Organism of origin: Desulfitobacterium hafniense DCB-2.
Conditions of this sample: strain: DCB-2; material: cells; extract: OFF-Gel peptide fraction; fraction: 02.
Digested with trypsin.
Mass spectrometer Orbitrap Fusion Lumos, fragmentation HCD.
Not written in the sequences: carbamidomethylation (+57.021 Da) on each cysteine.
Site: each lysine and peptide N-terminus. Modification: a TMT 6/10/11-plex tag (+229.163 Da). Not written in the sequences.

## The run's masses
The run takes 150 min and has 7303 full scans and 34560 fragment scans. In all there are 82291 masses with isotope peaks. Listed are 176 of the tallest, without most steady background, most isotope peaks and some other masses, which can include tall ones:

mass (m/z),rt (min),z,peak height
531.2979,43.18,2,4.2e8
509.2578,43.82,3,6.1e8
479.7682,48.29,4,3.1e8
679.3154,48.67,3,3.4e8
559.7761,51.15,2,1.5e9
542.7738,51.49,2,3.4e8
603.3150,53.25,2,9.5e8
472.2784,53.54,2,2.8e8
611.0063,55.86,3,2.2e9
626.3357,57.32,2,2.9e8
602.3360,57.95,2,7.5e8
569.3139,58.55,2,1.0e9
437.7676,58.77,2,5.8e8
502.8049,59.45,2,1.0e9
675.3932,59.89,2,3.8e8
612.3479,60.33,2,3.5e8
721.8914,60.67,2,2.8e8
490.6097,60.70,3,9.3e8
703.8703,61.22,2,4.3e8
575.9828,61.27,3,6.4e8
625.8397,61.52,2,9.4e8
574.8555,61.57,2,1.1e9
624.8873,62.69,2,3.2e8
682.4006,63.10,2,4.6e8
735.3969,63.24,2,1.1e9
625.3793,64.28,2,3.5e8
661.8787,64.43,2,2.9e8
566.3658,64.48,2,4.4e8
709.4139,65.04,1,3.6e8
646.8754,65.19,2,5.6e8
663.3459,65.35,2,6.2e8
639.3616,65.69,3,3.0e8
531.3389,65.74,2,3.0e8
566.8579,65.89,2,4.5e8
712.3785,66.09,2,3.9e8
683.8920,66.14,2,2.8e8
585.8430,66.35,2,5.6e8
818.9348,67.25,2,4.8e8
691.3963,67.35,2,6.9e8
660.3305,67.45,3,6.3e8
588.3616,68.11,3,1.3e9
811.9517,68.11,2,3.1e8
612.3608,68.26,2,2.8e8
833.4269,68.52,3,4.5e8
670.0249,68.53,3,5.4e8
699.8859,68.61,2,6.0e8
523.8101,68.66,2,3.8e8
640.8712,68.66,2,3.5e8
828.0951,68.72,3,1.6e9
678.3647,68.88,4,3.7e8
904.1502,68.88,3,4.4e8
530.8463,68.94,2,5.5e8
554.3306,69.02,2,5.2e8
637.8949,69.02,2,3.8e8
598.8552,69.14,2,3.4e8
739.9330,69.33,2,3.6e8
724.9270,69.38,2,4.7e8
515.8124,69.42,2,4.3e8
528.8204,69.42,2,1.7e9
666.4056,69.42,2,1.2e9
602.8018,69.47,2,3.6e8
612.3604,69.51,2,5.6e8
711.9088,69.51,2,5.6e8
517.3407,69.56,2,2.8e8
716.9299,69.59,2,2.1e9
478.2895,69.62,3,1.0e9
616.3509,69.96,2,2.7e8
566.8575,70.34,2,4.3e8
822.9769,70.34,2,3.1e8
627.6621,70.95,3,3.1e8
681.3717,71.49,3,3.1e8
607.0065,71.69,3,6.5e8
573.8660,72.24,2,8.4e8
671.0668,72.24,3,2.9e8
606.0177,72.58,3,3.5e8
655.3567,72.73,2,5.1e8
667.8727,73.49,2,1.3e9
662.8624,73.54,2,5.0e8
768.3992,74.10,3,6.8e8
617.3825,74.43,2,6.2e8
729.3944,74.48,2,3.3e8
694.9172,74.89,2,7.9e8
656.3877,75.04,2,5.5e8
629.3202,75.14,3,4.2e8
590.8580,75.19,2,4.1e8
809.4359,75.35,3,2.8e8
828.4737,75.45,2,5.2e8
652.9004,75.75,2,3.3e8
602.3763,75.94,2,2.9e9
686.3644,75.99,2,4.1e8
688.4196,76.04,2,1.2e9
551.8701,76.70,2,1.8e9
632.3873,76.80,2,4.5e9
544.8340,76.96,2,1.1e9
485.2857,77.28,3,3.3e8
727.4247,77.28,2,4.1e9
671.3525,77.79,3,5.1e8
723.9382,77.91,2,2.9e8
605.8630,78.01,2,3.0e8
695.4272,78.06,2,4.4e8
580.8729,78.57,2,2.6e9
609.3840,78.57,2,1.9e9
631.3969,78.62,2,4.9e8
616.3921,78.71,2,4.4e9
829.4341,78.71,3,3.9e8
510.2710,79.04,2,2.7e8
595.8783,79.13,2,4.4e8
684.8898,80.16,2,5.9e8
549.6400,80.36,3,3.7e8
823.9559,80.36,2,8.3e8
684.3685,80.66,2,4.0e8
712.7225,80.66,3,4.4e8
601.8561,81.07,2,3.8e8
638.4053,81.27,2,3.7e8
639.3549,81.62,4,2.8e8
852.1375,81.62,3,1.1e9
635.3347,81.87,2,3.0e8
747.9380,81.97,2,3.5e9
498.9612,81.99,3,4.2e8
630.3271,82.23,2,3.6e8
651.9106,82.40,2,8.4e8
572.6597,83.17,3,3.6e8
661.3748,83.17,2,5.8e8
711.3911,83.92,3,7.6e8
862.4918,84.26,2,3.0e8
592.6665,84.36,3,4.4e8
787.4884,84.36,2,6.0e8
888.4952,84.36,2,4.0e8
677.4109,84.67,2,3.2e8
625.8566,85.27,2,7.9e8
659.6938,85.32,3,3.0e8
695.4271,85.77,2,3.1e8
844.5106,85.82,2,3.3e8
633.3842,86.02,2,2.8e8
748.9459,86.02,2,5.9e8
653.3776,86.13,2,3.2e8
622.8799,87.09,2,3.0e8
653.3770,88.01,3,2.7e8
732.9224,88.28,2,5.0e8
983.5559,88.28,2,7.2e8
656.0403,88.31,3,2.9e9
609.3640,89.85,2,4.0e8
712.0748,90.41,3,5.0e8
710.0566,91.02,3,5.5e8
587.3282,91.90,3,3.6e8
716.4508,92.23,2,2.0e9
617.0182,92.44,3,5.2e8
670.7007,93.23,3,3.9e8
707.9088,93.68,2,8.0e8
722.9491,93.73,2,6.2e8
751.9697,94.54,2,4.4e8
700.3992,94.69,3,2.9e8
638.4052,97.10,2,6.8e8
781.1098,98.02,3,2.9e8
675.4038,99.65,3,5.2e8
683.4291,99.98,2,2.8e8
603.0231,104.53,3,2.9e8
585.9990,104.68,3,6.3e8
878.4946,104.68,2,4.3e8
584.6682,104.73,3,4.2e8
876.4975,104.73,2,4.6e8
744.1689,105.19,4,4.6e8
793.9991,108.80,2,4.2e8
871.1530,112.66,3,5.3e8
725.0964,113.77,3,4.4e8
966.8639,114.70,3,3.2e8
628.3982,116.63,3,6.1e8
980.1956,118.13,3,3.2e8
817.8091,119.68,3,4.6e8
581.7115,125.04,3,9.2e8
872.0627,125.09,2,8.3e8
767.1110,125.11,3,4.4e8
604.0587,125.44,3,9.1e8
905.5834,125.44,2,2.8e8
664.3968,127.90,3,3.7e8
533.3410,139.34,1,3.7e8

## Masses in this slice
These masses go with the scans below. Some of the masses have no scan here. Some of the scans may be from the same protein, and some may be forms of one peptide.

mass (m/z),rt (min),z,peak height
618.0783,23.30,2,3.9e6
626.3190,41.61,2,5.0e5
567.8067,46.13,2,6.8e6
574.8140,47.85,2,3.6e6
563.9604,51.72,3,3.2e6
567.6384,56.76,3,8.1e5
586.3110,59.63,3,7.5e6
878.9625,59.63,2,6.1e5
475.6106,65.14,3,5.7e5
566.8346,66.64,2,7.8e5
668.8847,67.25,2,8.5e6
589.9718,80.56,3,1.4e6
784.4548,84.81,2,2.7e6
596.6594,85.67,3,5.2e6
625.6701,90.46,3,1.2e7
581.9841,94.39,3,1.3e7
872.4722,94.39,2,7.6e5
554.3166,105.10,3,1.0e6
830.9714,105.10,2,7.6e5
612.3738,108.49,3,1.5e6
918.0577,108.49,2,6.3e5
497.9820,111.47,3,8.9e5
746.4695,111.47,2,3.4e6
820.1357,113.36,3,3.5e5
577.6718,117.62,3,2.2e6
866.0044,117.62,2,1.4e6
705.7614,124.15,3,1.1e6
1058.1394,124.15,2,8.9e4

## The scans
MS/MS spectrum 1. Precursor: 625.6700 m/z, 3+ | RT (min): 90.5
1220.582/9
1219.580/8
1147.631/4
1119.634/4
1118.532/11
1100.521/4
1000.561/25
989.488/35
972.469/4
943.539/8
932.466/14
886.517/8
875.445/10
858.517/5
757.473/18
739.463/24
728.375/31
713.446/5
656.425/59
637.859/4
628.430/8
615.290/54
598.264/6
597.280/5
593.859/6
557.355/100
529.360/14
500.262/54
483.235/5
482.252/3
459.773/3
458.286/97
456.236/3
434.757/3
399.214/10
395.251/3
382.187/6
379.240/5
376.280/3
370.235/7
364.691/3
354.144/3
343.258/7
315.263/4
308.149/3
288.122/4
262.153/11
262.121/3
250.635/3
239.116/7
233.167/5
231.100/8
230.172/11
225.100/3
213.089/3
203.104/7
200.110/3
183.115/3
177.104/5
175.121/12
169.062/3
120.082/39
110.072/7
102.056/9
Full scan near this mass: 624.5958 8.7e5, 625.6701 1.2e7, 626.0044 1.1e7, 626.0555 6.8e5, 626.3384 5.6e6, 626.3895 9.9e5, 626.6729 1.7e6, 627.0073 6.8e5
Fragment matches: {"b_3": 557.355, "b_2": 458.286, "b_4": 656.425, "y_4": 500.262, "y_5": 615.290, "imm F": 120.082, "y_9": 989.488, "y_6": 728.375, "b_8": 1000.561, "b_5-H2O": 739.463, "b_5": 757.473, "a_3": 529.360, "y_8": 932.466, "y_1": 175.121, "y_2": 262.153, "y_10": 1118.532, "whole tag": 230.172, "y_3": 399.214, "y_7": 875.445, "y_11 isotope": 1220.582, "imm E": 102.056, "b_7": 943.539, "a_4": 628.430, "y_11": 1219.580, "b_6": 886.517, "TE internal": 231.100, "imm H": 110.072, "TE-CO internal": 203.104, "b_1": 343.258, "TH internal": 239.116, "y_3-NH3": 382.187, "y_5-NH3": 598.264, "y_4-NH3": 483.235, "y_5-H2O": 597.280, "a_6": 858.517, "y_10-H2O": 1100.521, "TEG internal": 288.122, "y_9-NH3": 972.469, "a_1": 315.263, "b_9": 1147.631, "a_9": 1119.634, "y_4-H2O": 482.252, "y_6²⁺": 364.691, "y_4²⁺": 250.635, "GGF internal": 262.121, "HS internal": 225.100, "TE-H2O internal": 213.089, "DTH internal": 354.144, "y_3²⁺": 200.110, "y_5²⁺": 308.149}
Peptide candidates:
1. LDVVTEGGFIDTHSR (firm, 99%)

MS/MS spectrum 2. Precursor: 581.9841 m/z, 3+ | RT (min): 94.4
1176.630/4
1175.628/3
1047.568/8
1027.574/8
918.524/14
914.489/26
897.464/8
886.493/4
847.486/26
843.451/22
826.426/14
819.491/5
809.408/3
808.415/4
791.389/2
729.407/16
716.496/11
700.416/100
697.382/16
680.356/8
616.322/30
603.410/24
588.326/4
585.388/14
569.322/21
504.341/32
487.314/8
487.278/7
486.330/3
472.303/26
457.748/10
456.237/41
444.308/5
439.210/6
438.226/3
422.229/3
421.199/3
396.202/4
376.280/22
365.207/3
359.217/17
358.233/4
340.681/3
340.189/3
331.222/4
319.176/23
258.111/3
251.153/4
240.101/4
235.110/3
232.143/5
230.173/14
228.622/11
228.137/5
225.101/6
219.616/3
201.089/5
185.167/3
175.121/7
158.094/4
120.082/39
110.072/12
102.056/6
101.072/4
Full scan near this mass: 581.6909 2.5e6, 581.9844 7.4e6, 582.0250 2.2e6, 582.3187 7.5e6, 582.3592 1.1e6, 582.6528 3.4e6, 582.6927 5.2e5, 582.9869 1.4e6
Fragment matches: {"b_4": 700.416, "y_4": 456.237, "imm F": 120.082, "b_5": 847.486, "b_2": 472.303, "y_3": 319.176, "y_5": 569.322, "b_1": 359.217, "y_6": 697.382, "b_6": 918.524, "b_3": 585.388, "y_7": 826.426, "whole tag": 230.173, "imm H": 110.072, "y_4²⁺": 228.622, "b_7": 1047.568, "y_6-NH3": 680.356, "y_8": 897.464, "y_1": 175.121, "y_4-NH3": 439.210, "HS internal": 225.101, "imm E": 102.056, "y_2": 232.143, "a_5": 819.491, "a_2": 444.308, "AE internal": 201.089, "IH internal": 251.153, "y_1-NH3": 158.094, "EQ-H2O internal": 240.101, "imm Q": 101.072, "y_7-H2O": 808.415, "b_8 isotope": 1176.630, "a_1": 331.222, "b_8": 1175.628, "y_6-NH3²⁺": 340.681, "y_4-H2O": 438.226, "EQ internal": 258.111, "y_6-H2O²⁺": 340.189, "y_4-H2O²⁺": 219.616}
Peptide candidates:
1. EILDFAEQIHSGR (firm, 99%)
Likely co-fragmented peptide: QEEINALLVQK (3+), giving y_1 376.280, b_2 487.278, y_2 504.341, y_3 603.410, b_3 616.322, y_4 716.496, b_4 729.407, b_5 843.451, b_6 914.489, b_7 1027.574

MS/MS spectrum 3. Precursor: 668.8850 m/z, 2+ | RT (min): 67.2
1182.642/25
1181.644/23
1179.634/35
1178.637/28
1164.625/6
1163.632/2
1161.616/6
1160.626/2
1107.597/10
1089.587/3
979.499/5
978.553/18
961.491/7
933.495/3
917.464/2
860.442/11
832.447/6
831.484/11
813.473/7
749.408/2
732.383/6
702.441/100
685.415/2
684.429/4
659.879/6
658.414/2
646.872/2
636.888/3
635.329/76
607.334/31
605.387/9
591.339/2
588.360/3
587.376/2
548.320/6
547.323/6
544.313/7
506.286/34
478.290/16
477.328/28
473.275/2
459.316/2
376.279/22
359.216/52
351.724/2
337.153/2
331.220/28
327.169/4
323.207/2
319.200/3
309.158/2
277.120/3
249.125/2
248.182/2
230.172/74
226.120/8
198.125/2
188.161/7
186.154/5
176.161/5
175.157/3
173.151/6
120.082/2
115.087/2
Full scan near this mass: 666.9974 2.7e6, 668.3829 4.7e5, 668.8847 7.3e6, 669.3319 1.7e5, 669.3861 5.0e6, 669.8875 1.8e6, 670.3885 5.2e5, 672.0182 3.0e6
Fragment matches: {"y_4": 702.441, "b_3": 635.329, "whole tag": 230.172, "b_1": 359.216, "b_2": 506.286, "a_3": 607.334, "a_1": 331.220, "y_2": 477.328, "y_1": 376.279, "y_6": 978.553, "a_2": 478.290, "b_5": 860.442, "y_5": 831.484, "y_3": 605.387, "PQ internal": 226.120, "y_5-H2O": 813.473, "b_6": 961.491, "b_4": 732.383, "a_5": 832.447, "precursor-H2O²⁺": 659.879, "y_4-H2O": 684.429, "PQT internal": 327.169, "y_3-NH3": 588.360, "FE internal": 277.120, "a_6": 933.495, "imm F": 120.082, "FE-CO internal": 249.125, "y_2-H2O": 459.316, "y_4²⁺": 351.724, "y_4-NH3": 685.415, "y_3-H2O": 587.376, "PQ-CO internal": 198.125, "PQT-H2O internal": 309.158}
Peptide candidates:
1. EFEPQTK (firm, 99%)

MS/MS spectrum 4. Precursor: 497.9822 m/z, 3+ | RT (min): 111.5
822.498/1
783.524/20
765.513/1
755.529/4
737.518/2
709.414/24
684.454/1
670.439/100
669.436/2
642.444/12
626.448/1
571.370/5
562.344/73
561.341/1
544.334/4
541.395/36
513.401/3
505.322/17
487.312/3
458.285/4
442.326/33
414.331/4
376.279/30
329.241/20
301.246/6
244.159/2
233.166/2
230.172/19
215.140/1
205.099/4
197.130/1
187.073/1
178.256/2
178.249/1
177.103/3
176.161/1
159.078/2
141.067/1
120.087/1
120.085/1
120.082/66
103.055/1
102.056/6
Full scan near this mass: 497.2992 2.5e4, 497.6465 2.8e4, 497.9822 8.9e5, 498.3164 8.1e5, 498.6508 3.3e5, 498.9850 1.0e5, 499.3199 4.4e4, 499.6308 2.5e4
Fragment matches: {"b_4": 670.439, "y_3": 562.344, "imm F": 120.082, "b_3": 541.395, "b_2": 442.326, "y_1": 376.279, "y_4": 709.414, "b_1": 329.241, "b_5": 783.524, "whole tag": 230.172, "y_2": 505.322, "a_4": 642.444, "a_1": 301.246, "imm E": 102.056, "a_5": 755.529, "a_2": 414.331, "FG internal": 205.099, "y_3-H2O": 544.334, "a_3": 513.401, "FG-CO internal": 177.103, "y_2-H2O": 487.312, "GE-CO internal": 159.078, "y_2-H2O²⁺": 244.159, "y_5": 822.498, "GE internal": 187.073, "b_5-H2O": 765.513}
Peptide candidates:
1. VIVEIFGEK (firm, 99%)

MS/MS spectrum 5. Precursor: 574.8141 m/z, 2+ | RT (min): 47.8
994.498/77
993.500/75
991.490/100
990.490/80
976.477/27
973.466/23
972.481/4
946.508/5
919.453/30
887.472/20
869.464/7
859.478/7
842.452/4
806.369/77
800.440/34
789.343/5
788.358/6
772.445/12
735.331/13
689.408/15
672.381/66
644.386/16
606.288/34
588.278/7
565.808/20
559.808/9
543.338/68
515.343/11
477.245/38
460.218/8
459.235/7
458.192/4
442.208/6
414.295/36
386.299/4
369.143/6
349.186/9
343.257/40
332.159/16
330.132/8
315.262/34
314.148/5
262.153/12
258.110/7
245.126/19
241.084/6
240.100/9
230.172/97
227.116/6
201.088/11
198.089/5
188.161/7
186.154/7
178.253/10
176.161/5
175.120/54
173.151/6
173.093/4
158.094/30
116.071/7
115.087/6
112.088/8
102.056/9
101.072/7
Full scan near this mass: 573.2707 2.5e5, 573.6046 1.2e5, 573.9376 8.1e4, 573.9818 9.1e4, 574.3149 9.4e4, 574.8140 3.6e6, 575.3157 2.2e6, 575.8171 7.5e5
Fragment matches: {"whole tag": 230.172, "y_7": 806.369, "b_3": 543.338, "b_4": 672.381, "y_1": 175.120, "b_1": 343.257, "y_4": 477.245, "b_2": 414.295, "y_5": 606.288, "a_1": 315.262, "b_5": 800.440, "y_1-NH3": 158.094, "precursor-H2O²⁺": 565.808, "b_6": 887.472, "y_2-NH3": 245.126, "a_4": 644.386, "y_3-NH3": 332.159, "y_6": 735.331, "y_2": 262.153, "a_5": 772.445, "a_3": 515.343, "AE internal": 201.088, "EQ-H2O internal": 240.100, "y_3": 349.186, "imm E": 102.056, "AEE internal": 330.132, "y_4-NH3": 460.218, "imm R-NH3": 112.088, "y_4-H2O": 459.235, "EQ internal": 258.110, "b_6-H2O": 869.464, "a_6": 859.478, "y_5-H2O": 588.278, "imm Q": 101.072, "y_7-H2O": 788.358, "y_7-NH3": 789.343, "AE-CO internal": 173.093, "a_2": 386.299, "AEEQ internal": 458.192}
Peptide candidates:
1. IAEEQSSR (firm, 99%)

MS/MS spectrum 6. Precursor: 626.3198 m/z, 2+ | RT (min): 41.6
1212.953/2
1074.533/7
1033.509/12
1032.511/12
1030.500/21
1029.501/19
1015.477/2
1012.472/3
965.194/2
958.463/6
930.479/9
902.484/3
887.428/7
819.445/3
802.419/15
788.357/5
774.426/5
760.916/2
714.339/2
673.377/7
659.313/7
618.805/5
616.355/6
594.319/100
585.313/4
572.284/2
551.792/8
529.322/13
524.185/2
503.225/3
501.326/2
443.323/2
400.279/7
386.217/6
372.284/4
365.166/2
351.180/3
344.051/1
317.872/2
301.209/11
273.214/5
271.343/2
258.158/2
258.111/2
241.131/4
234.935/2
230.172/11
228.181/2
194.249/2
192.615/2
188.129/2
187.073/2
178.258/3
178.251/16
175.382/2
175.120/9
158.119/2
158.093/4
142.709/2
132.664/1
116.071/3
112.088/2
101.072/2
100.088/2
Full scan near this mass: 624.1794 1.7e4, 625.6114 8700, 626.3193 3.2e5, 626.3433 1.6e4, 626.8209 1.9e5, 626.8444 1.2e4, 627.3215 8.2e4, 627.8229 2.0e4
Fragment matches: {"precursor-CH4SO²⁺": 594.319, "b_6": 802.419, "b_3": 529.322, "b_1": 301.209, "whole tag": 230.172, "b_7": 930.479, "y_1": 175.120, "y_6-CH4SO": 659.313, "b_5": 673.377, "b_2": 400.279, "y_8-CH4SO": 887.428, "y_3-CH4SO": 386.217, "b_4": 616.355, "y_7-CH4SO": 788.357, "a_6": 774.426, "a_1": 273.214, "y_1-NH3": 158.093, "a_2": 372.284, "a_7": 902.484, "imm Q": 101.072, "y_5-CH4SO": 572.284, "imm R-NH3": 112.088, "y_2-CH4SO": 258.158, "a_3": 501.326}
Peptide candidates:
1. AVESGEQM[Oxidation]R (firm, 99%)

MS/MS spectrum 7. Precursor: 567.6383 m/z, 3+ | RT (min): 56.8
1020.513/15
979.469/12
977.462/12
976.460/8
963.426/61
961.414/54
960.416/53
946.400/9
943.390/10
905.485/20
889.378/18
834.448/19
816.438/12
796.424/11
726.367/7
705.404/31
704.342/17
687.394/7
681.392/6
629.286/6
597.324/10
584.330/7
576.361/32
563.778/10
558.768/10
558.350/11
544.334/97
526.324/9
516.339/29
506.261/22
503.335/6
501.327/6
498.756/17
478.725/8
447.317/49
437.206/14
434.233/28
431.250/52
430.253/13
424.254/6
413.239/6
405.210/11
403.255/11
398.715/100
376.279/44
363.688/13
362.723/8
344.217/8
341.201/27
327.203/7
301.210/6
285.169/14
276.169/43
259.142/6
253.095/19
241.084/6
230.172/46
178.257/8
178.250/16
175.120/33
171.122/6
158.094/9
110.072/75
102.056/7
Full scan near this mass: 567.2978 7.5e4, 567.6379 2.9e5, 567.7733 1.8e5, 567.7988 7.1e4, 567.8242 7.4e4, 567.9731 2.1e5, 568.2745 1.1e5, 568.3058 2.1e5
Fragment matches: {"b_5²⁺": 398.715, "b_3": 544.334, "imm H": 110.072, "b_2": 431.250, "y_2": 447.317, "whole tag": 230.172, "y_1": 376.279, "y_3": 576.361, "y_4": 705.404, "a_3": 516.339, "b_6²⁺": 434.233, "b_4²⁺": 341.201, "y_6": 905.485, "HD internal": 253.095, "y_5": 834.448, "b_7²⁺": 498.756, "y_7": 1020.513, "y_5-H2O": 816.438, "b_7-NH3": 979.469, "a_2": 403.255, "b_5": 796.424, "y_3-H2O": 558.350, "b_3-H2O": 526.324, "b_1": 344.217, "y_4-H2O": 687.394, "imm E": 102.056, "b_4": 681.392, "b_2-H2O": 413.239}
Peptide candidates:
1. NSIHDAEEEAK (firm, 99%)

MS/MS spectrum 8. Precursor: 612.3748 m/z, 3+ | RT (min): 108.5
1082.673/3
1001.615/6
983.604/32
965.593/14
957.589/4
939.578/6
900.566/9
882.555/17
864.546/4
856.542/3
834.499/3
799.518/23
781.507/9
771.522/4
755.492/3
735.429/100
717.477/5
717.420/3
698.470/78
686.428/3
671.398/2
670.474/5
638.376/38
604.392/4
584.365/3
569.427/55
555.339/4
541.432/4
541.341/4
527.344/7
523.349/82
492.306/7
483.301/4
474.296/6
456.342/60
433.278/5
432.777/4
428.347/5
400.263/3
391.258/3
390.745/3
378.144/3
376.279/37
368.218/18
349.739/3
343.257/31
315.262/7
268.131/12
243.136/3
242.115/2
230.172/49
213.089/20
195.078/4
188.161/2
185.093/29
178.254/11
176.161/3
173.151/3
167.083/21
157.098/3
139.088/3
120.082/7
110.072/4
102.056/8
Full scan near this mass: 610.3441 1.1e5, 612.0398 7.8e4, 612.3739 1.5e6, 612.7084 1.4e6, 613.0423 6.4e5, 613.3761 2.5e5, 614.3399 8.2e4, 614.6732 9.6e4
Fragment matches: {"y_4": 735.429, "y_2": 523.349, "b_4": 698.470, "b_2": 456.342, "b_3": 569.427, "whole tag": 230.172, "y_3": 638.376, "y_1": 376.279, "b_7-H2O": 983.604, "b_1": 343.257, "PD-CO internal": 185.093, "b_5": 799.518, "PD internal": 213.089, "y_4²⁺": 368.218, "b_6-H2O": 882.555, "b_5-H2O": 781.507, "b_6": 900.566, "imm E": 102.056, "a_1": 315.262, "imm F": 120.082, "b_7": 1001.615, "a_4": 670.474, "a_2": 428.347, "a_3": 541.432, "a_5": 771.522, "y_4-H2O": 717.420, "b_8-H2O": 1082.673, "IE internal": 243.136, "y_5": 834.499}
Peptide candidates:
1. LIIETTTVPDFK (firm, 99%)

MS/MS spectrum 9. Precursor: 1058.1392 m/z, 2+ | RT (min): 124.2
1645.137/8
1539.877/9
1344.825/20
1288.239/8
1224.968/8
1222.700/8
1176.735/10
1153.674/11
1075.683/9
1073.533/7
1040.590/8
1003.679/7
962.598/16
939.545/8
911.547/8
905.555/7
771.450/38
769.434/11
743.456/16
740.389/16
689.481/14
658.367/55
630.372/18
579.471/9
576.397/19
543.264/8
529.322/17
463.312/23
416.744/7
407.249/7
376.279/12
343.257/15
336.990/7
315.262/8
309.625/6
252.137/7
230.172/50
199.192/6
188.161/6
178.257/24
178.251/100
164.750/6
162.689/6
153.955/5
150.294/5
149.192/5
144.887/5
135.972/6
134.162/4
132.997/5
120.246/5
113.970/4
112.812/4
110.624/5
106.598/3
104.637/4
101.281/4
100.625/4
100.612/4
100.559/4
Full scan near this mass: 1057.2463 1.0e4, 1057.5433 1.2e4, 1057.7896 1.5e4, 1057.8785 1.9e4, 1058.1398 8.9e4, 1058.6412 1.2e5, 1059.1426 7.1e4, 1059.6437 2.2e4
Fragment matches: {"b_4": 658.367, "whole tag": 230.172, "b_5": 771.450, "y_2": 463.312, "y_10": 1344.825, "y_3": 576.397, "a_4": 630.372, "b_3": 529.322, "a_5": 743.456, "y_6": 962.598, "b_1": 343.257, "y_4": 689.481, "y_1": 376.279, "b_9": 1153.674, "y_8": 1176.735, "b_12": 1539.877, "y_7": 1075.683, "a_7": 911.547, "b_8": 1040.590, "PATLC internal": 543.264, "a_1": 315.262, "b_7": 939.545}
Peptide candidates:
1. IGEELPATLCLIISK (firm, 99%)

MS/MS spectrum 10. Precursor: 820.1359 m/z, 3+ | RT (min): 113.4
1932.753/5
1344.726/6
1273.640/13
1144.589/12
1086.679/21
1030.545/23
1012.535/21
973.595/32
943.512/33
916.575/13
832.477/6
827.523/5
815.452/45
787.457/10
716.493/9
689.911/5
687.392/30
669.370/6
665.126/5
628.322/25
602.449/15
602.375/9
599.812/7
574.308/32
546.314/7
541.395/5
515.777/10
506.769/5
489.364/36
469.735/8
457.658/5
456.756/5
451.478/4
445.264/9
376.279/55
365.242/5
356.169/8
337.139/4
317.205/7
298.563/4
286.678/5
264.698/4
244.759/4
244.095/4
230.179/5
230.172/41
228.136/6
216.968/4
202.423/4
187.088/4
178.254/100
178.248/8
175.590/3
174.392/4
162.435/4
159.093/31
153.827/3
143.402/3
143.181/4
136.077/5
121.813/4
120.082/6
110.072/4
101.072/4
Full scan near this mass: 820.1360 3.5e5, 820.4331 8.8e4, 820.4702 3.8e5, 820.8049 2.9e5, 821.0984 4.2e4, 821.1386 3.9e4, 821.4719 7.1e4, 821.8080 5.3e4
Fragment matches: {"y_1": 376.279, "b_5": 815.452, "whole tag": 230.172, "y_2": 489.364, "b_6": 943.512, "b_3": 574.308, "y_7": 973.595, "imm W": 159.093, "b_4": 687.392, "b_7": 1030.545, "b_7-H2O": 1012.535, "y_8": 1086.679, "y_3": 602.449, "b_9": 1273.640, "y_6": 916.575, "a_5": 787.457, "b_2": 445.264, "y_4": 716.493, "b_1": 317.205, "a_3": 546.314, "NL internal": 228.136, "y_5-H2O": 827.523, "EN internal": 244.095, "imm Q": 101.072}
Peptide candidates:
1. SQELQQSWGVLGAENLLK (firm, 99%)

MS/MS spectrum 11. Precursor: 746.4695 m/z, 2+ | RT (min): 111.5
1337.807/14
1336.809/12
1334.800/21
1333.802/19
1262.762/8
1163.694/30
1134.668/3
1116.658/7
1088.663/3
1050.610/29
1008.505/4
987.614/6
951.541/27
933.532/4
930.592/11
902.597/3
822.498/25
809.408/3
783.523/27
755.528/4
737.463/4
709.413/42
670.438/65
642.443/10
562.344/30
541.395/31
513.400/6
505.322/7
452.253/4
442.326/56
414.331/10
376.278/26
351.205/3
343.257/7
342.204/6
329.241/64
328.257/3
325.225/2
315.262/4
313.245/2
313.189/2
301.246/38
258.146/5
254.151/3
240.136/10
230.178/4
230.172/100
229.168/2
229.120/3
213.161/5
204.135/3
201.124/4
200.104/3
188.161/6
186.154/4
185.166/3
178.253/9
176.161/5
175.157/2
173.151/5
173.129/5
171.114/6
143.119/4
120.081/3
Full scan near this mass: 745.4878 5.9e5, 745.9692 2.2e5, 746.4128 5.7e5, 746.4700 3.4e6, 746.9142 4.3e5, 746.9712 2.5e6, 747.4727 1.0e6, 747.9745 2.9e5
The same neutral mass as scan 4, in a different charge state and at about the same time. Shared peaks include that scan's b_3, b_4, b_5, y_1, y_2, y_3, y_4 and y_5.
Fragment matches: {"whole tag": 230.172, "b_4": 670.438, "b_1": 329.241, "b_2": 442.326, "y_4": 709.413, "a_1": 301.246, "b_3": 541.395, "y_8": 1163.694, "y_3": 562.344, "y_7": 1050.610, "b_5": 783.523, "y_6": 951.541, "y_1": 376.278, "y_5": 822.498, "b_6": 930.592, "a_4": 642.443, "a_2": 414.331, "y_2": 505.322, "b_8": 1116.658, "IVE internal": 342.204, "a_3": 513.400, "b_7": 987.614, "IV internal": 213.161, "a_5": 755.528, "y_6-H2O": 933.532, "VE-CO internal": 201.124, "precursor-H2O²⁺": 737.463, "IV-CO internal": 185.166, "a_6": 902.597, "VE internal": 229.120, "imm F": 120.081, "a_8": 1088.663}
Peptide candidates:
1. VIVEIFGEK (firm, 99%)

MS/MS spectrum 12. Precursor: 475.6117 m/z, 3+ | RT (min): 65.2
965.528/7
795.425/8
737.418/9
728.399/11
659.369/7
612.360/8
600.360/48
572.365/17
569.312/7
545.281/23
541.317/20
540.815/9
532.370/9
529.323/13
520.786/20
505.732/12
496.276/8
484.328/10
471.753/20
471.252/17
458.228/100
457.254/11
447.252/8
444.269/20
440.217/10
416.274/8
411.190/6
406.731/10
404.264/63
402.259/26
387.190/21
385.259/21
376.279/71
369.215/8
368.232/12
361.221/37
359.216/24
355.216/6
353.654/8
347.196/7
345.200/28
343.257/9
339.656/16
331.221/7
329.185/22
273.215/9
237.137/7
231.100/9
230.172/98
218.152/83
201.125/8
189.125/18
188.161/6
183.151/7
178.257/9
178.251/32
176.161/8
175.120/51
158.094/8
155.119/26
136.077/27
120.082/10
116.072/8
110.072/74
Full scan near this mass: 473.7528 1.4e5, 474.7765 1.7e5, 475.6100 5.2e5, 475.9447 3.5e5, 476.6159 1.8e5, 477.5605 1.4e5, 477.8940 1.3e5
Fragment matches: {"whole tag": 230.172, "y_1": 175.120, "b_1": 345.200, "y_3": 385.259, "b_6²⁺ isotope": 471.753, "b_2": 444.269, "b_3": 541.317, "b_7²⁺": 520.786, "b_6²⁺": 471.252, "y_3-NH3": 368.232, "y_6": 728.399, "b_5²⁺": 406.731, "y_4": 484.328, "y_9²⁺": 540.815, "a_2": 416.274, "y_1-NH3": 158.094, "b_5-NH3": 795.425, "b_8²⁺": 569.312}
Peptide candidates:
1. DVPRDEVPLR (firm, 99%)

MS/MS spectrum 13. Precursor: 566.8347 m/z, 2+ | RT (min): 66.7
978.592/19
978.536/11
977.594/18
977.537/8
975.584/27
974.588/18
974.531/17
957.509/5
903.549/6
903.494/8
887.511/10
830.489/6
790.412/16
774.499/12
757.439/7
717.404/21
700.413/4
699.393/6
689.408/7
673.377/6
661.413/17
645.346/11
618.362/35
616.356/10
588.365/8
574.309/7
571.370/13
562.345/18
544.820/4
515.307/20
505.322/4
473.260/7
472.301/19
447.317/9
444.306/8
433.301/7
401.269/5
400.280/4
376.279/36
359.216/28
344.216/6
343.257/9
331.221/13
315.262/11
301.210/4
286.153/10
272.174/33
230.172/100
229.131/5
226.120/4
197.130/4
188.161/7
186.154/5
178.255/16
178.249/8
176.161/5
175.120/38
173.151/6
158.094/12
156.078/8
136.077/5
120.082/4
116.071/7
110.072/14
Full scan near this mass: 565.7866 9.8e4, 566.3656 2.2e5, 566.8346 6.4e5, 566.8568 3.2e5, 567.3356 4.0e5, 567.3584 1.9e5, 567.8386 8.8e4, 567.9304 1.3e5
Fragment matches: {"whole tag": 230.172, "y_1": 175.120, "y_6": 618.362, "b_5": 717.404, "b_3": 515.307, "y_8": 790.412, "y_1-NH3": 158.094, "a_1": 315.262, "y_3-NH3": 286.153, "b_7": 887.511, "b_4": 616.356, "b_1": 343.257, "a_5": 689.408, "b_6": 830.489, "b_5-H2O": 699.393, "y_2-NH3": 229.131, "b_2": 400.280}
Peptide candidates:
1. IGDTTIGAR (firm, 99%)

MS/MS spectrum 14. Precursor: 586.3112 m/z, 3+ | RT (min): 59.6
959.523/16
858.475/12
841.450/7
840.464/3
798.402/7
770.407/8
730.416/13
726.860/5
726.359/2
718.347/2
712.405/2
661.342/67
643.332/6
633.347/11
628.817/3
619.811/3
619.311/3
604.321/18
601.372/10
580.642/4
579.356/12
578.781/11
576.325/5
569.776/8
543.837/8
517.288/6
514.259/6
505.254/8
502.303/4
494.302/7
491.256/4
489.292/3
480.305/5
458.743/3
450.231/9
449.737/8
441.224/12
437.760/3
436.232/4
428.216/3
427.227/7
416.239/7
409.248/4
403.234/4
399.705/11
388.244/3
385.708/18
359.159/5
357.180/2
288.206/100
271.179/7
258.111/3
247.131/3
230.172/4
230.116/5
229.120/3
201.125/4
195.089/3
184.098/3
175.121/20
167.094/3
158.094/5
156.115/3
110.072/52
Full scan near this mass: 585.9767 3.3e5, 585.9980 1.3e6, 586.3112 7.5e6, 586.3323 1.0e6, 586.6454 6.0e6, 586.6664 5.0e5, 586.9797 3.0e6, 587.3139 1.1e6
Fragment matches: {"y_2": 288.206, "b_5": 661.342, "imm H": 110.072, "y_1": 175.121, "b_4": 604.321, "y_8": 959.523, "y_6": 730.416, "b_7-H2O²⁺": 441.224, "y_7": 858.475, "b_9²⁺": 578.781, "b_6²⁺": 399.705, "a_5": 633.347, "y_5": 601.372, "b_7²⁺": 450.231, "b_8-H2O²⁺": 505.254, "b_9-H2O²⁺": 569.776, "a_6": 770.407, "b_6": 798.402, "y_2-NH3": 271.179, "y_7-NH3": 841.450, "b_2": 416.239, "b_3": 517.288, "b_8²⁺": 514.259, "b_5-H2O": 643.332, "y_13-H2O²⁺": 726.860, "TQ internal": 230.116, "a_4": 576.325, "y_1-NH3": 158.094, "TQE internal": 359.159, "y_4": 502.303, "whole tag": 230.172, "y_3": 403.234, "EV-CO internal": 201.125, "GH-CO internal": 167.094, "QE internal": 258.111, "b_10-H2O²⁺ isotope": 619.811, "y_7-H2O": 840.464, "a_2": 388.244, "a_3": 489.292, "EV internal": 229.120, "GH internal": 195.089, "b_10-H2O²⁺": 619.311, "b_12-H2O²⁺": 726.359, "QEV internal": 357.180, "y_6-H2O": 712.405}
Peptide candidates:
1. GETSGHTQEVVDLR (firm, 99%)

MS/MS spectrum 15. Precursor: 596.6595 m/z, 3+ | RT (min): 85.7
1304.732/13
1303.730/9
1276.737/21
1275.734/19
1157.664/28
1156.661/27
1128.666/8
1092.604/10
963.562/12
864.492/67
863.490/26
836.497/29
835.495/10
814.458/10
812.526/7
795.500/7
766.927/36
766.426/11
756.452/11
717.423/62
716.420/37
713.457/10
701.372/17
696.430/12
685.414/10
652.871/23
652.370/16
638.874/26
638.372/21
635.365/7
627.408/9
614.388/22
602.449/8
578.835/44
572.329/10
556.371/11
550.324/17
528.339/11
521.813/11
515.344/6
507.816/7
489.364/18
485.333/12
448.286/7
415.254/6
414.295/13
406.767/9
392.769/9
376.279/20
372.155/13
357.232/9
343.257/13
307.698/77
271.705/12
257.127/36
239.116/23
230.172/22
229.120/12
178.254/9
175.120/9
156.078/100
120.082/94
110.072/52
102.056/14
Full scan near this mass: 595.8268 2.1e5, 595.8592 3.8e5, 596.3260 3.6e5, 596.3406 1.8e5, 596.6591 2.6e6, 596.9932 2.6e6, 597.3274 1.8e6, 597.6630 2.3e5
Fragment matches: {"y_1": 156.078, "imm F": 120.082, "b_3²⁺": 307.698, "imm H": 110.072, "b_9²⁺": 578.835, "y_2": 257.127, "b_9 isotope": 1157.664, "b_9": 1156.661, "y_2-H2O": 239.116, "b_10²⁺ isotope": 652.871, "b_3": 614.388, "whole tag": 230.172, "a_10 isotope": 1276.737, "a_10": 1275.734, "b_8²⁺": 550.324, "b_10²⁺": 652.370, "imm E": 102.056, "b_10 isotope": 1304.732, "y_3": 372.155, "b_4-NH3": 696.430, "LD internal": 229.120, "b_12²⁺": 766.426, "b_7²⁺": 521.813, "b_4": 713.457, "b_4²⁺": 357.232, "b_5²⁺": 406.767, "b_10": 1303.730, "a_9": 1128.666, "b_5": 812.526, "b_6-H2O²⁺": 448.286, "b_5-NH3": 795.500}
Peptide candidates:
1. RLDVVTEGGFIDTH (firm, 99%)

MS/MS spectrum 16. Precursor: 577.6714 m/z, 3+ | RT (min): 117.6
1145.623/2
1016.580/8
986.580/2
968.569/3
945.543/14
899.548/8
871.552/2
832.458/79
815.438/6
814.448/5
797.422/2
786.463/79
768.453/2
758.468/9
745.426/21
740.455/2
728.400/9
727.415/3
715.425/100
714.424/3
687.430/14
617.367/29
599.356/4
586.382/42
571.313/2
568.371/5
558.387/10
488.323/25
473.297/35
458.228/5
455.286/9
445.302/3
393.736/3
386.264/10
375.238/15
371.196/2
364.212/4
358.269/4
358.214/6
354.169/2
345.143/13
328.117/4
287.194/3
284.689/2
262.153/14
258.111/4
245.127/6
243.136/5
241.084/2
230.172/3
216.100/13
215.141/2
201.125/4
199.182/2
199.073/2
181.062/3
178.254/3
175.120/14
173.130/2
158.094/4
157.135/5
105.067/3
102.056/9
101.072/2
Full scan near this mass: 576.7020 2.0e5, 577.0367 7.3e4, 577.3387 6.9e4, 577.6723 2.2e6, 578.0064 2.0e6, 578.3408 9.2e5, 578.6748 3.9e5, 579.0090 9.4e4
Fragment matches: {"b_5": 715.425, "y_7": 832.458, "b_6": 786.463, "b_4": 586.382, "b_3": 473.297, "y_5": 617.367, "y_4": 488.323, "y_6": 745.426, "y_3": 375.238, "y_2": 262.153, "y_8": 945.543, "y_1": 175.120, "a_5": 687.430, "SQ internal": 216.100, "SQE internal": 345.143, "a_4": 558.387, "b_2": 386.264, "imm E": 102.056, "y_6-NH3": 728.400, "b_3-H2O": 455.286, "a_6": 758.468, "y_9": 1016.580, "b_7": 899.548, "y_2-NH3": 245.127, "y_7-NH3": 815.438, "y_3-NH3": 358.214, "ISQE internal": 458.228, "y_7-H2O": 814.448, "LE internal": 243.136, "b_4-H2O": 568.371, "a_2": 358.269, "SL internal": 201.125, "y_1-NH3": 158.094, "QE internal": 258.111, "y_5-H2O": 599.356, "y_6-H2O²⁺": 364.212, "whole tag": 230.172, "b_8-H2O": 968.569, "y_6-H2O": 727.415, "a_3": 445.302, "b_1": 287.194, "b_8": 986.580, "LE-CO internal": 215.141, "QEL internal": 371.196, "SL-CO internal": 173.130, "b_6-H2O": 768.453, "a_7": 871.552, "y_10": 1145.623, "imm Q": 101.072}
Peptide candidates:
1. GVSLEAISQELLSR (firm, 99%)

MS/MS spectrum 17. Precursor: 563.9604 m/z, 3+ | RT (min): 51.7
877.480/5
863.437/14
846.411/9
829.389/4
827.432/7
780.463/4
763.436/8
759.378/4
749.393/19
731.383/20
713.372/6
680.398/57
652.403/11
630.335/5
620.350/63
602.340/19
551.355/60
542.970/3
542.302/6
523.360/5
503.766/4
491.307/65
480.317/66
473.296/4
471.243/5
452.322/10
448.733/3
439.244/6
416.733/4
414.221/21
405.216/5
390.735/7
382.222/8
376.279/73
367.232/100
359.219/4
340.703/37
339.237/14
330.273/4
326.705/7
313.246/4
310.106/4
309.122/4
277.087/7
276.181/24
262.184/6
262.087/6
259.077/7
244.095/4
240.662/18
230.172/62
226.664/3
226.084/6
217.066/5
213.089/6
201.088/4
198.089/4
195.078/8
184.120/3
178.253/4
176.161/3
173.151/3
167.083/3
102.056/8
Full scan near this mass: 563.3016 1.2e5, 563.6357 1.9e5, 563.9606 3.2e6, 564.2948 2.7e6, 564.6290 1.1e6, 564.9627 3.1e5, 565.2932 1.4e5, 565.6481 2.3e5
Fragment matches: {"b_1": 367.232, "y_1": 376.279, "b_2": 480.317, "y_2": 491.307, "y_3": 620.350, "whole tag": 230.172, "b_3": 551.355, "b_4": 680.398, "b_4²⁺": 340.703, "b_3²⁺": 276.181, "b_5²⁺": 414.221, "y_4-H2O": 731.383, "y_4": 749.393, "y_3-H2O": 602.340, "b_2²⁺": 240.662, "y_5": 863.437, "a_1": 339.237, "a_4": 652.403, "a_2": 452.322, "y_5-NH3": 846.411, "imm E": 102.056, "b_5-CH4SO": 763.436, "EM[Oxidation]-H2O internal": 259.077, "b_5": 827.432, "EM[Oxidation] internal": 277.087, "M[Oxidation]N internal": 262.087, "NE-H2O internal": 226.084, "a_3": 523.360, "b_6²⁺": 471.243, "b_6-CH4SO": 877.480, "b_5-H2O²⁺": 405.216, "NE internal": 244.095, "y_2-H2O": 473.296, "AE internal": 201.088, "b_1²⁺": 184.120}
Peptide candidates:
1. HLAEM[Oxidation]NEEDK (firm, 99%)

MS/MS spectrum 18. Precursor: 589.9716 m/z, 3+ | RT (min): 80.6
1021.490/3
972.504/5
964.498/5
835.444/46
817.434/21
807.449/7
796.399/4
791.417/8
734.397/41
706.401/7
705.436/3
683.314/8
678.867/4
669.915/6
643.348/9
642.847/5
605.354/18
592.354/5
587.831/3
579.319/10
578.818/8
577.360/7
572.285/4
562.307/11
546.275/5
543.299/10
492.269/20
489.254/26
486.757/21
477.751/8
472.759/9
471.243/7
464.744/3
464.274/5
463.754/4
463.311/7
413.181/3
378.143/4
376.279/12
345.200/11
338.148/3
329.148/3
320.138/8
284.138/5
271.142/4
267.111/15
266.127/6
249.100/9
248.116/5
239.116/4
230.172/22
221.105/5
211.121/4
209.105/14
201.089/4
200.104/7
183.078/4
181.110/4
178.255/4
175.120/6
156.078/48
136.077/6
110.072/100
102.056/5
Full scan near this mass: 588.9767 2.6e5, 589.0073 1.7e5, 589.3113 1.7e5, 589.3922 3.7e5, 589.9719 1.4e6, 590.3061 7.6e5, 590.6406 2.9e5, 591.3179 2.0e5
Fragment matches: {"imm H": 110.072, "y_1": 156.078, "b_5": 835.444, "b_4": 734.397, "whole tag": 230.172, "b_5-H2O": 817.434, "b_6²⁺": 486.757, "b_2": 492.269, "b_3": 605.354, "y_2-NH3": 267.111, "b_1": 345.200, "b_8²⁺ isotope": 579.319, "b_7²⁺": 543.299, "b_6-H2O²⁺": 477.751, "b_8²⁺": 578.818, "y_6": 683.314, "AQ internal": 200.104, "a_4": 706.401, "a_3": 577.360, "a_5": 807.449, "y_2-H2O": 266.127, "b_9²⁺": 642.847, "a_2": 464.274, "imm E": 102.056, "y_2": 284.138, "b_6": 972.504, "TH-H2O internal": 221.105, "TH internal": 239.116, "AQA internal": 271.142, "TH-CO internal": 211.121, "y_7": 796.399, "AE internal": 201.089, "AE-H2O internal": 183.078, "QAE internal": 329.148, "y_3": 413.181}
Peptide candidates:
1. DFLETHLAQAEQH (firm, 99%)

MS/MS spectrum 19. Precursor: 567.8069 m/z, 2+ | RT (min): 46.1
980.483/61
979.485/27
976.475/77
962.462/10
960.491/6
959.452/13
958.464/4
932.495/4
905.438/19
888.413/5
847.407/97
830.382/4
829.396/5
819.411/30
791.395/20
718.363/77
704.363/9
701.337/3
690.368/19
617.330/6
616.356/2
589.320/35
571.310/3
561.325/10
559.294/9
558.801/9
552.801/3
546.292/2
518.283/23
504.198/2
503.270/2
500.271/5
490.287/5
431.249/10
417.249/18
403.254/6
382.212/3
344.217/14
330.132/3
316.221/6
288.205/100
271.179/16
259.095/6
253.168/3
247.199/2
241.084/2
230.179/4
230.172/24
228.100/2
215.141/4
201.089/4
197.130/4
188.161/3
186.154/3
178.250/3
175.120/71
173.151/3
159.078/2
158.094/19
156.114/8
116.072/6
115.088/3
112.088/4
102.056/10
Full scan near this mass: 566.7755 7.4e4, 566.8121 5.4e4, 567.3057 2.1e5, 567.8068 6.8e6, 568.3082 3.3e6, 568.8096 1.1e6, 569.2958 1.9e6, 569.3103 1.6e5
Fragment matches: {"y_2": 288.205, "b_6": 847.407, "b_5": 718.363, "y_1": 175.120, "b_4": 589.320, "a_6": 819.411, "whole tag": 230.172, "b_3": 518.283, "y_7": 791.395, "y_1-NH3": 158.094, "a_5": 690.368, "y_3": 417.249, "y_2-NH3": 271.179, "b_1": 344.217, "imm E": 102.056, "b_2": 431.249, "a_4": 561.325, "y_6": 704.363, "precursor-H2O²⁺": 558.801, "precursor-NH3²⁺": 559.294, "EE internal": 259.095, "b_7": 960.491, "a_1": 316.221, "a_2": 403.254, "y_5": 617.330, "a_3": 490.287, "b_6-H2O": 829.396, "b_3-H2O": 500.271, "imm R-NH3": 112.088, "b_6-NH3": 830.382, "a_7": 932.495, "AE internal": 201.089, "AEE internal": 330.132, "b_4-H2O": 571.310, "b_5-NH3": 701.337, "EE-H2O internal": 241.084, "y_4": 546.292, "SA internal": 159.078}
Peptide candidates:
1. NSSAEEIR (firm, 99%)

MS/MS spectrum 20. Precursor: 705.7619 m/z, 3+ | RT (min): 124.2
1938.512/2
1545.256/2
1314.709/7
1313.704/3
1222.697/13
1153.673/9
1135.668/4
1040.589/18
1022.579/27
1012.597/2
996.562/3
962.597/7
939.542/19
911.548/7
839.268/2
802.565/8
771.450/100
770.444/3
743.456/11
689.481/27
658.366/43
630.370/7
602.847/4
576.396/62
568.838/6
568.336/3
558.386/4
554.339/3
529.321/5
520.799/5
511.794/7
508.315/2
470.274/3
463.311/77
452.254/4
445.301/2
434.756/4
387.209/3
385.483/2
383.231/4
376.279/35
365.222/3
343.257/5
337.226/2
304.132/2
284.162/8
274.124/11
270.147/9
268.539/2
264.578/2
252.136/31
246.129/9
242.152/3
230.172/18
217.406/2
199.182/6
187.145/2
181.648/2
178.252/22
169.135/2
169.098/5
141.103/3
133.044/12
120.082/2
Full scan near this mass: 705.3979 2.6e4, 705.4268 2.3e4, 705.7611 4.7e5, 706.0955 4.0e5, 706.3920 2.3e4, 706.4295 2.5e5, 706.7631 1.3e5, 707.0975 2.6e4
The same neutral mass as scan 9, in a different charge state and at about the same time. Recurring here: scan 9's b_7, b_8, b_9, y_1, y_2, y_3, y_4 and y_6.
Fragment matches: {"b_5": 771.450, "y_2": 463.311, "y_3": 576.396, "b_4": 658.366, "y_1": 376.279, "PAT-H2O internal": 252.136, "b_8-H2O": 1022.579, "y_4": 689.481, "b_7": 939.542, "b_8": 1040.589, "whole tag": 230.172, "imm C(cam)": 133.044, "LC internal": 274.124, "a_5": 743.456, "PAT internal": 270.147, "b_9": 1153.673, "LC-CO internal": 246.129, "y_5": 802.565, "y_6": 962.597, "a_7": 911.548, "a_4": 630.370, "PA internal": 169.098, "b_1": 343.257, "b_3": 529.321, "y_3-H2O": 558.386, "LPAT internal": 383.231, "b_9-H2O": 1135.668, "PA-CO internal": 141.103, "b_10": 1313.704, "LCL internal": 387.209, "y_2-H2O": 445.301, "a_8": 1012.597}
Peptide candidates:
1. IGEELPATLCLIISK (firm, 99%)

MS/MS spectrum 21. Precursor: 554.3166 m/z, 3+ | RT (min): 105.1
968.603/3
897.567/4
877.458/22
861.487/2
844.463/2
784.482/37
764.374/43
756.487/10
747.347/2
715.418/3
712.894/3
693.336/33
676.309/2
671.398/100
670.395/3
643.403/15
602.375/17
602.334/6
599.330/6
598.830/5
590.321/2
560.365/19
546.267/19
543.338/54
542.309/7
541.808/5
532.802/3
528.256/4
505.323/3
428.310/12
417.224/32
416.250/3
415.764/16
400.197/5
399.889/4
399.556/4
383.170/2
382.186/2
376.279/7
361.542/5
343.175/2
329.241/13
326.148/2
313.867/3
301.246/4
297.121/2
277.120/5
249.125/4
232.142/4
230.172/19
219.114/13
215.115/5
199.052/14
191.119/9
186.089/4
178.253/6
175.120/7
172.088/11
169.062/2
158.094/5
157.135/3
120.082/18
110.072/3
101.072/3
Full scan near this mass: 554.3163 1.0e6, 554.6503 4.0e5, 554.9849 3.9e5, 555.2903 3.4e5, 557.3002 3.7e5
Fragment matches: {"b_4": 671.398, "b_3": 543.338, "y_7": 764.374, "b_5": 784.482, "y_6": 693.336, "y_4": 417.224, "y_8": 877.458, "whole tag": 230.172, "y_5": 546.267, "imm F": 120.082, "a_4": 643.403, "b_1": 329.241, "AF internal": 219.114, "b_2": 428.310, "a_5": 756.487, "AF-CO internal": 191.119, "y_1": 175.120, "y_2-NH3": 215.115, "y_1-NH3": 158.094, "FE internal": 277.120, "y_4-NH3": 400.197, "b_6": 897.567, "FE-CO internal": 249.125, "a_1": 301.246, "y_5-H2O": 528.256, "GQ internal": 186.089, "y_2": 232.142, "imm Q": 101.072, "b_7": 968.603, "y_3-NH3": 343.175, "y_6-NH3": 676.309, "y_7-NH3": 747.347}
Peptide candidates:
1. VVDQILAFEGQGR (firm, 99%)

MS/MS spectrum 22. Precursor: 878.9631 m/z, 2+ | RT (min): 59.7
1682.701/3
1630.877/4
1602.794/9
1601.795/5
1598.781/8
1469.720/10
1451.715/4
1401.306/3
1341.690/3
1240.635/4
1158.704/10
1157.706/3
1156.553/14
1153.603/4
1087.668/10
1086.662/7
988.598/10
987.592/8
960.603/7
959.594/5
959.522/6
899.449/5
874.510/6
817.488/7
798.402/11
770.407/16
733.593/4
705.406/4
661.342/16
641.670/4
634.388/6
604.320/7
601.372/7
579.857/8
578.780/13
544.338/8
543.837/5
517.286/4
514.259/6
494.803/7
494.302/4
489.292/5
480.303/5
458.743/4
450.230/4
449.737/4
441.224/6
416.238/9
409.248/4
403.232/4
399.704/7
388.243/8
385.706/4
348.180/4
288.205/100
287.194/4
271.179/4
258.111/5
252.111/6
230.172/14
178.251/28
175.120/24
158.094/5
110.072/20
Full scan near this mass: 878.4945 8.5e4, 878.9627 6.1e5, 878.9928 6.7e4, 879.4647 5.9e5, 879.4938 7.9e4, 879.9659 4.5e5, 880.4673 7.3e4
The same neutral mass as scan 14, at another charge and at about the same time. The peaks in common include scan 14's b_7²⁺, b_8²⁺, b_9²⁺, y_1, y_2, y_3, y_5 and y_8.
Fragment matches: {"y_2": 288.205, "y_1": 175.120, "imm H": 110.072, "a_6": 770.407, "b_5": 661.342, "whole tag": 230.172, "b_9": 1156.553, "b_9²⁺": 578.780, "b_6": 798.402, "b_12": 1469.720, "b_2": 416.238, "a_2": 388.243, "y_5": 601.372, "b_4": 604.320, "b_8²⁺": 514.259, "y_8": 959.522, "b_7-H2O²⁺": 441.224, "y_1-NH3": 158.094, "b_7": 899.449, "a_3": 489.292, "QE internal": 258.111, "y_2-NH3": 271.179, "y_10": 1153.603, "b_1": 287.194, "b_7²⁺": 450.230, "y_3": 403.232, "y_11": 1240.635, "b_12-H2O": 1451.715, "b_3": 517.286, "y_12": 1341.690}
Peptide candidates:
1. GETSGHTQEVVDLR (firm, 99%)

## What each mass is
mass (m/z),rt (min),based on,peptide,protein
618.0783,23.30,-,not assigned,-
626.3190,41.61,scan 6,AVESGEQM[Oxidation]R,Phospho-2-dehydro-3-deoxyheptonate aldolase (B8G0Z6)
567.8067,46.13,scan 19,NSSAEEIR,hisI
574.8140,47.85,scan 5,IAEEQSSR,ABC transporter related (B8G1I7)
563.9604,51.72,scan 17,HLAEM[Oxidation]NEEDK,pheA
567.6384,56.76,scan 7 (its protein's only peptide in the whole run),NSIHDAEEEAK,Cd(2+)-exporting ATPase (B8FYA3) (rests on one peptide)
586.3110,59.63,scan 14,GETSGHTQEVVDLR,hisI
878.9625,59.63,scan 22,GETSGHTQEVVDLR,hisI
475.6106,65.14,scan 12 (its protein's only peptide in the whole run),DVPRDEVPLR,protein adenylyltransferase (B8FZW6) (rests on one peptide)
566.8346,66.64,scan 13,IGDTTIGAR,Phospho-2-dehydro-3-deoxyheptonate aldolase (B8G0Z6)
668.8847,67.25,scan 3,EFEPQTK,ABC transporter related (B8G1I7)
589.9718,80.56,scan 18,DFLETHLAQAEQH,pheA
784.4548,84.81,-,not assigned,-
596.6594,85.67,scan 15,RLDVVTEGGFIDTH,Uncharacterized protein (B8FYK0)
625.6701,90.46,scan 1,LDVVTEGGFIDTHSR,Uncharacterized protein (B8FYK0)
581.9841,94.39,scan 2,EILDFAEQIHSGR,pgi
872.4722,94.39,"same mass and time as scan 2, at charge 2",EILDFAEQIHSGR,pgi
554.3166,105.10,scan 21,VVDQILAFEGQGR,ABC transporter related (B8G1I7)
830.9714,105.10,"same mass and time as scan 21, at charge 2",VVDQILAFEGQGR,ABC transporter related (B8G1I7)
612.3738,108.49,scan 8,LIIETTTVPDFK,XkdN-like protein (B8FNU6)
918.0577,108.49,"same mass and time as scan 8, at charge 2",LIIETTTVPDFK,XkdN-like protein (B8FNU6)
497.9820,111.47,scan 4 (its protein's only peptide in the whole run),VIVEIFGEK,Cell division protein ZapA (B8G0M0) (rests on one peptide)
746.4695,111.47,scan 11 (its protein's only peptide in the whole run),VIVEIFGEK,Cell division protein ZapA (B8G0M0) (rests on one peptide)
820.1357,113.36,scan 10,SQELQQSWGVLGAENLLK,XkdN-like protein (B8FNU6)
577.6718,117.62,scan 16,GVSLEAISQELLSR,hisI
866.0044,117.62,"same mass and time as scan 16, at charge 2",GVSLEAISQELLSR,hisI
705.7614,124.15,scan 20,IGEELPATLCLIISK,pgi
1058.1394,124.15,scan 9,IGEELPATLCLIISK,pgi

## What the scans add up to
- Scans 1 and 15: 2 peptides of Uncharacterized protein (Dhaf_2900, B8FYK0). These scans cover residues 126-141 of its 158 residues.
- Scans 2, 9 and 20: 2 peptides of Glucose-6-phosphate isomerase (pgi, B8G1G1). These scans cover residues 93-105 and 163-177 of its 533 residues.
- Scans 3, 5 and 21: 3 peptides of ABC transporter related (Dhaf_3220, B8G1I7). These scans cover residues 393-399, 504-516 and 535-542 of its 653 residues.
- Scans 6 and 13: 2 peptides of Phospho-2-dehydro-3-deoxyheptonate aldolase (Dhaf_1152, B8G0Z6). These scans cover residues 17-25 and 35-43 of its 275 residues.
- Scans 8 and 10: 2 peptides of XkdN-like protein (Dhaf_1415, B8FNU6). These scans cover residues 71-100 of its 137 residues.
- Scans 14, 16, 19 and 22: 3 peptides of Histidine biosynthesis bifunctional protein HisIE (hisI, B8FP25). These scans cover residues 71-84, 186-193 and 211-224 of its 226 residues.
- Scans 17 and 18: 2 peptides of Prephenate dehydratase (pheA, B8G013). These scans cover residues 121-133 and 190-199 of its 286 residues.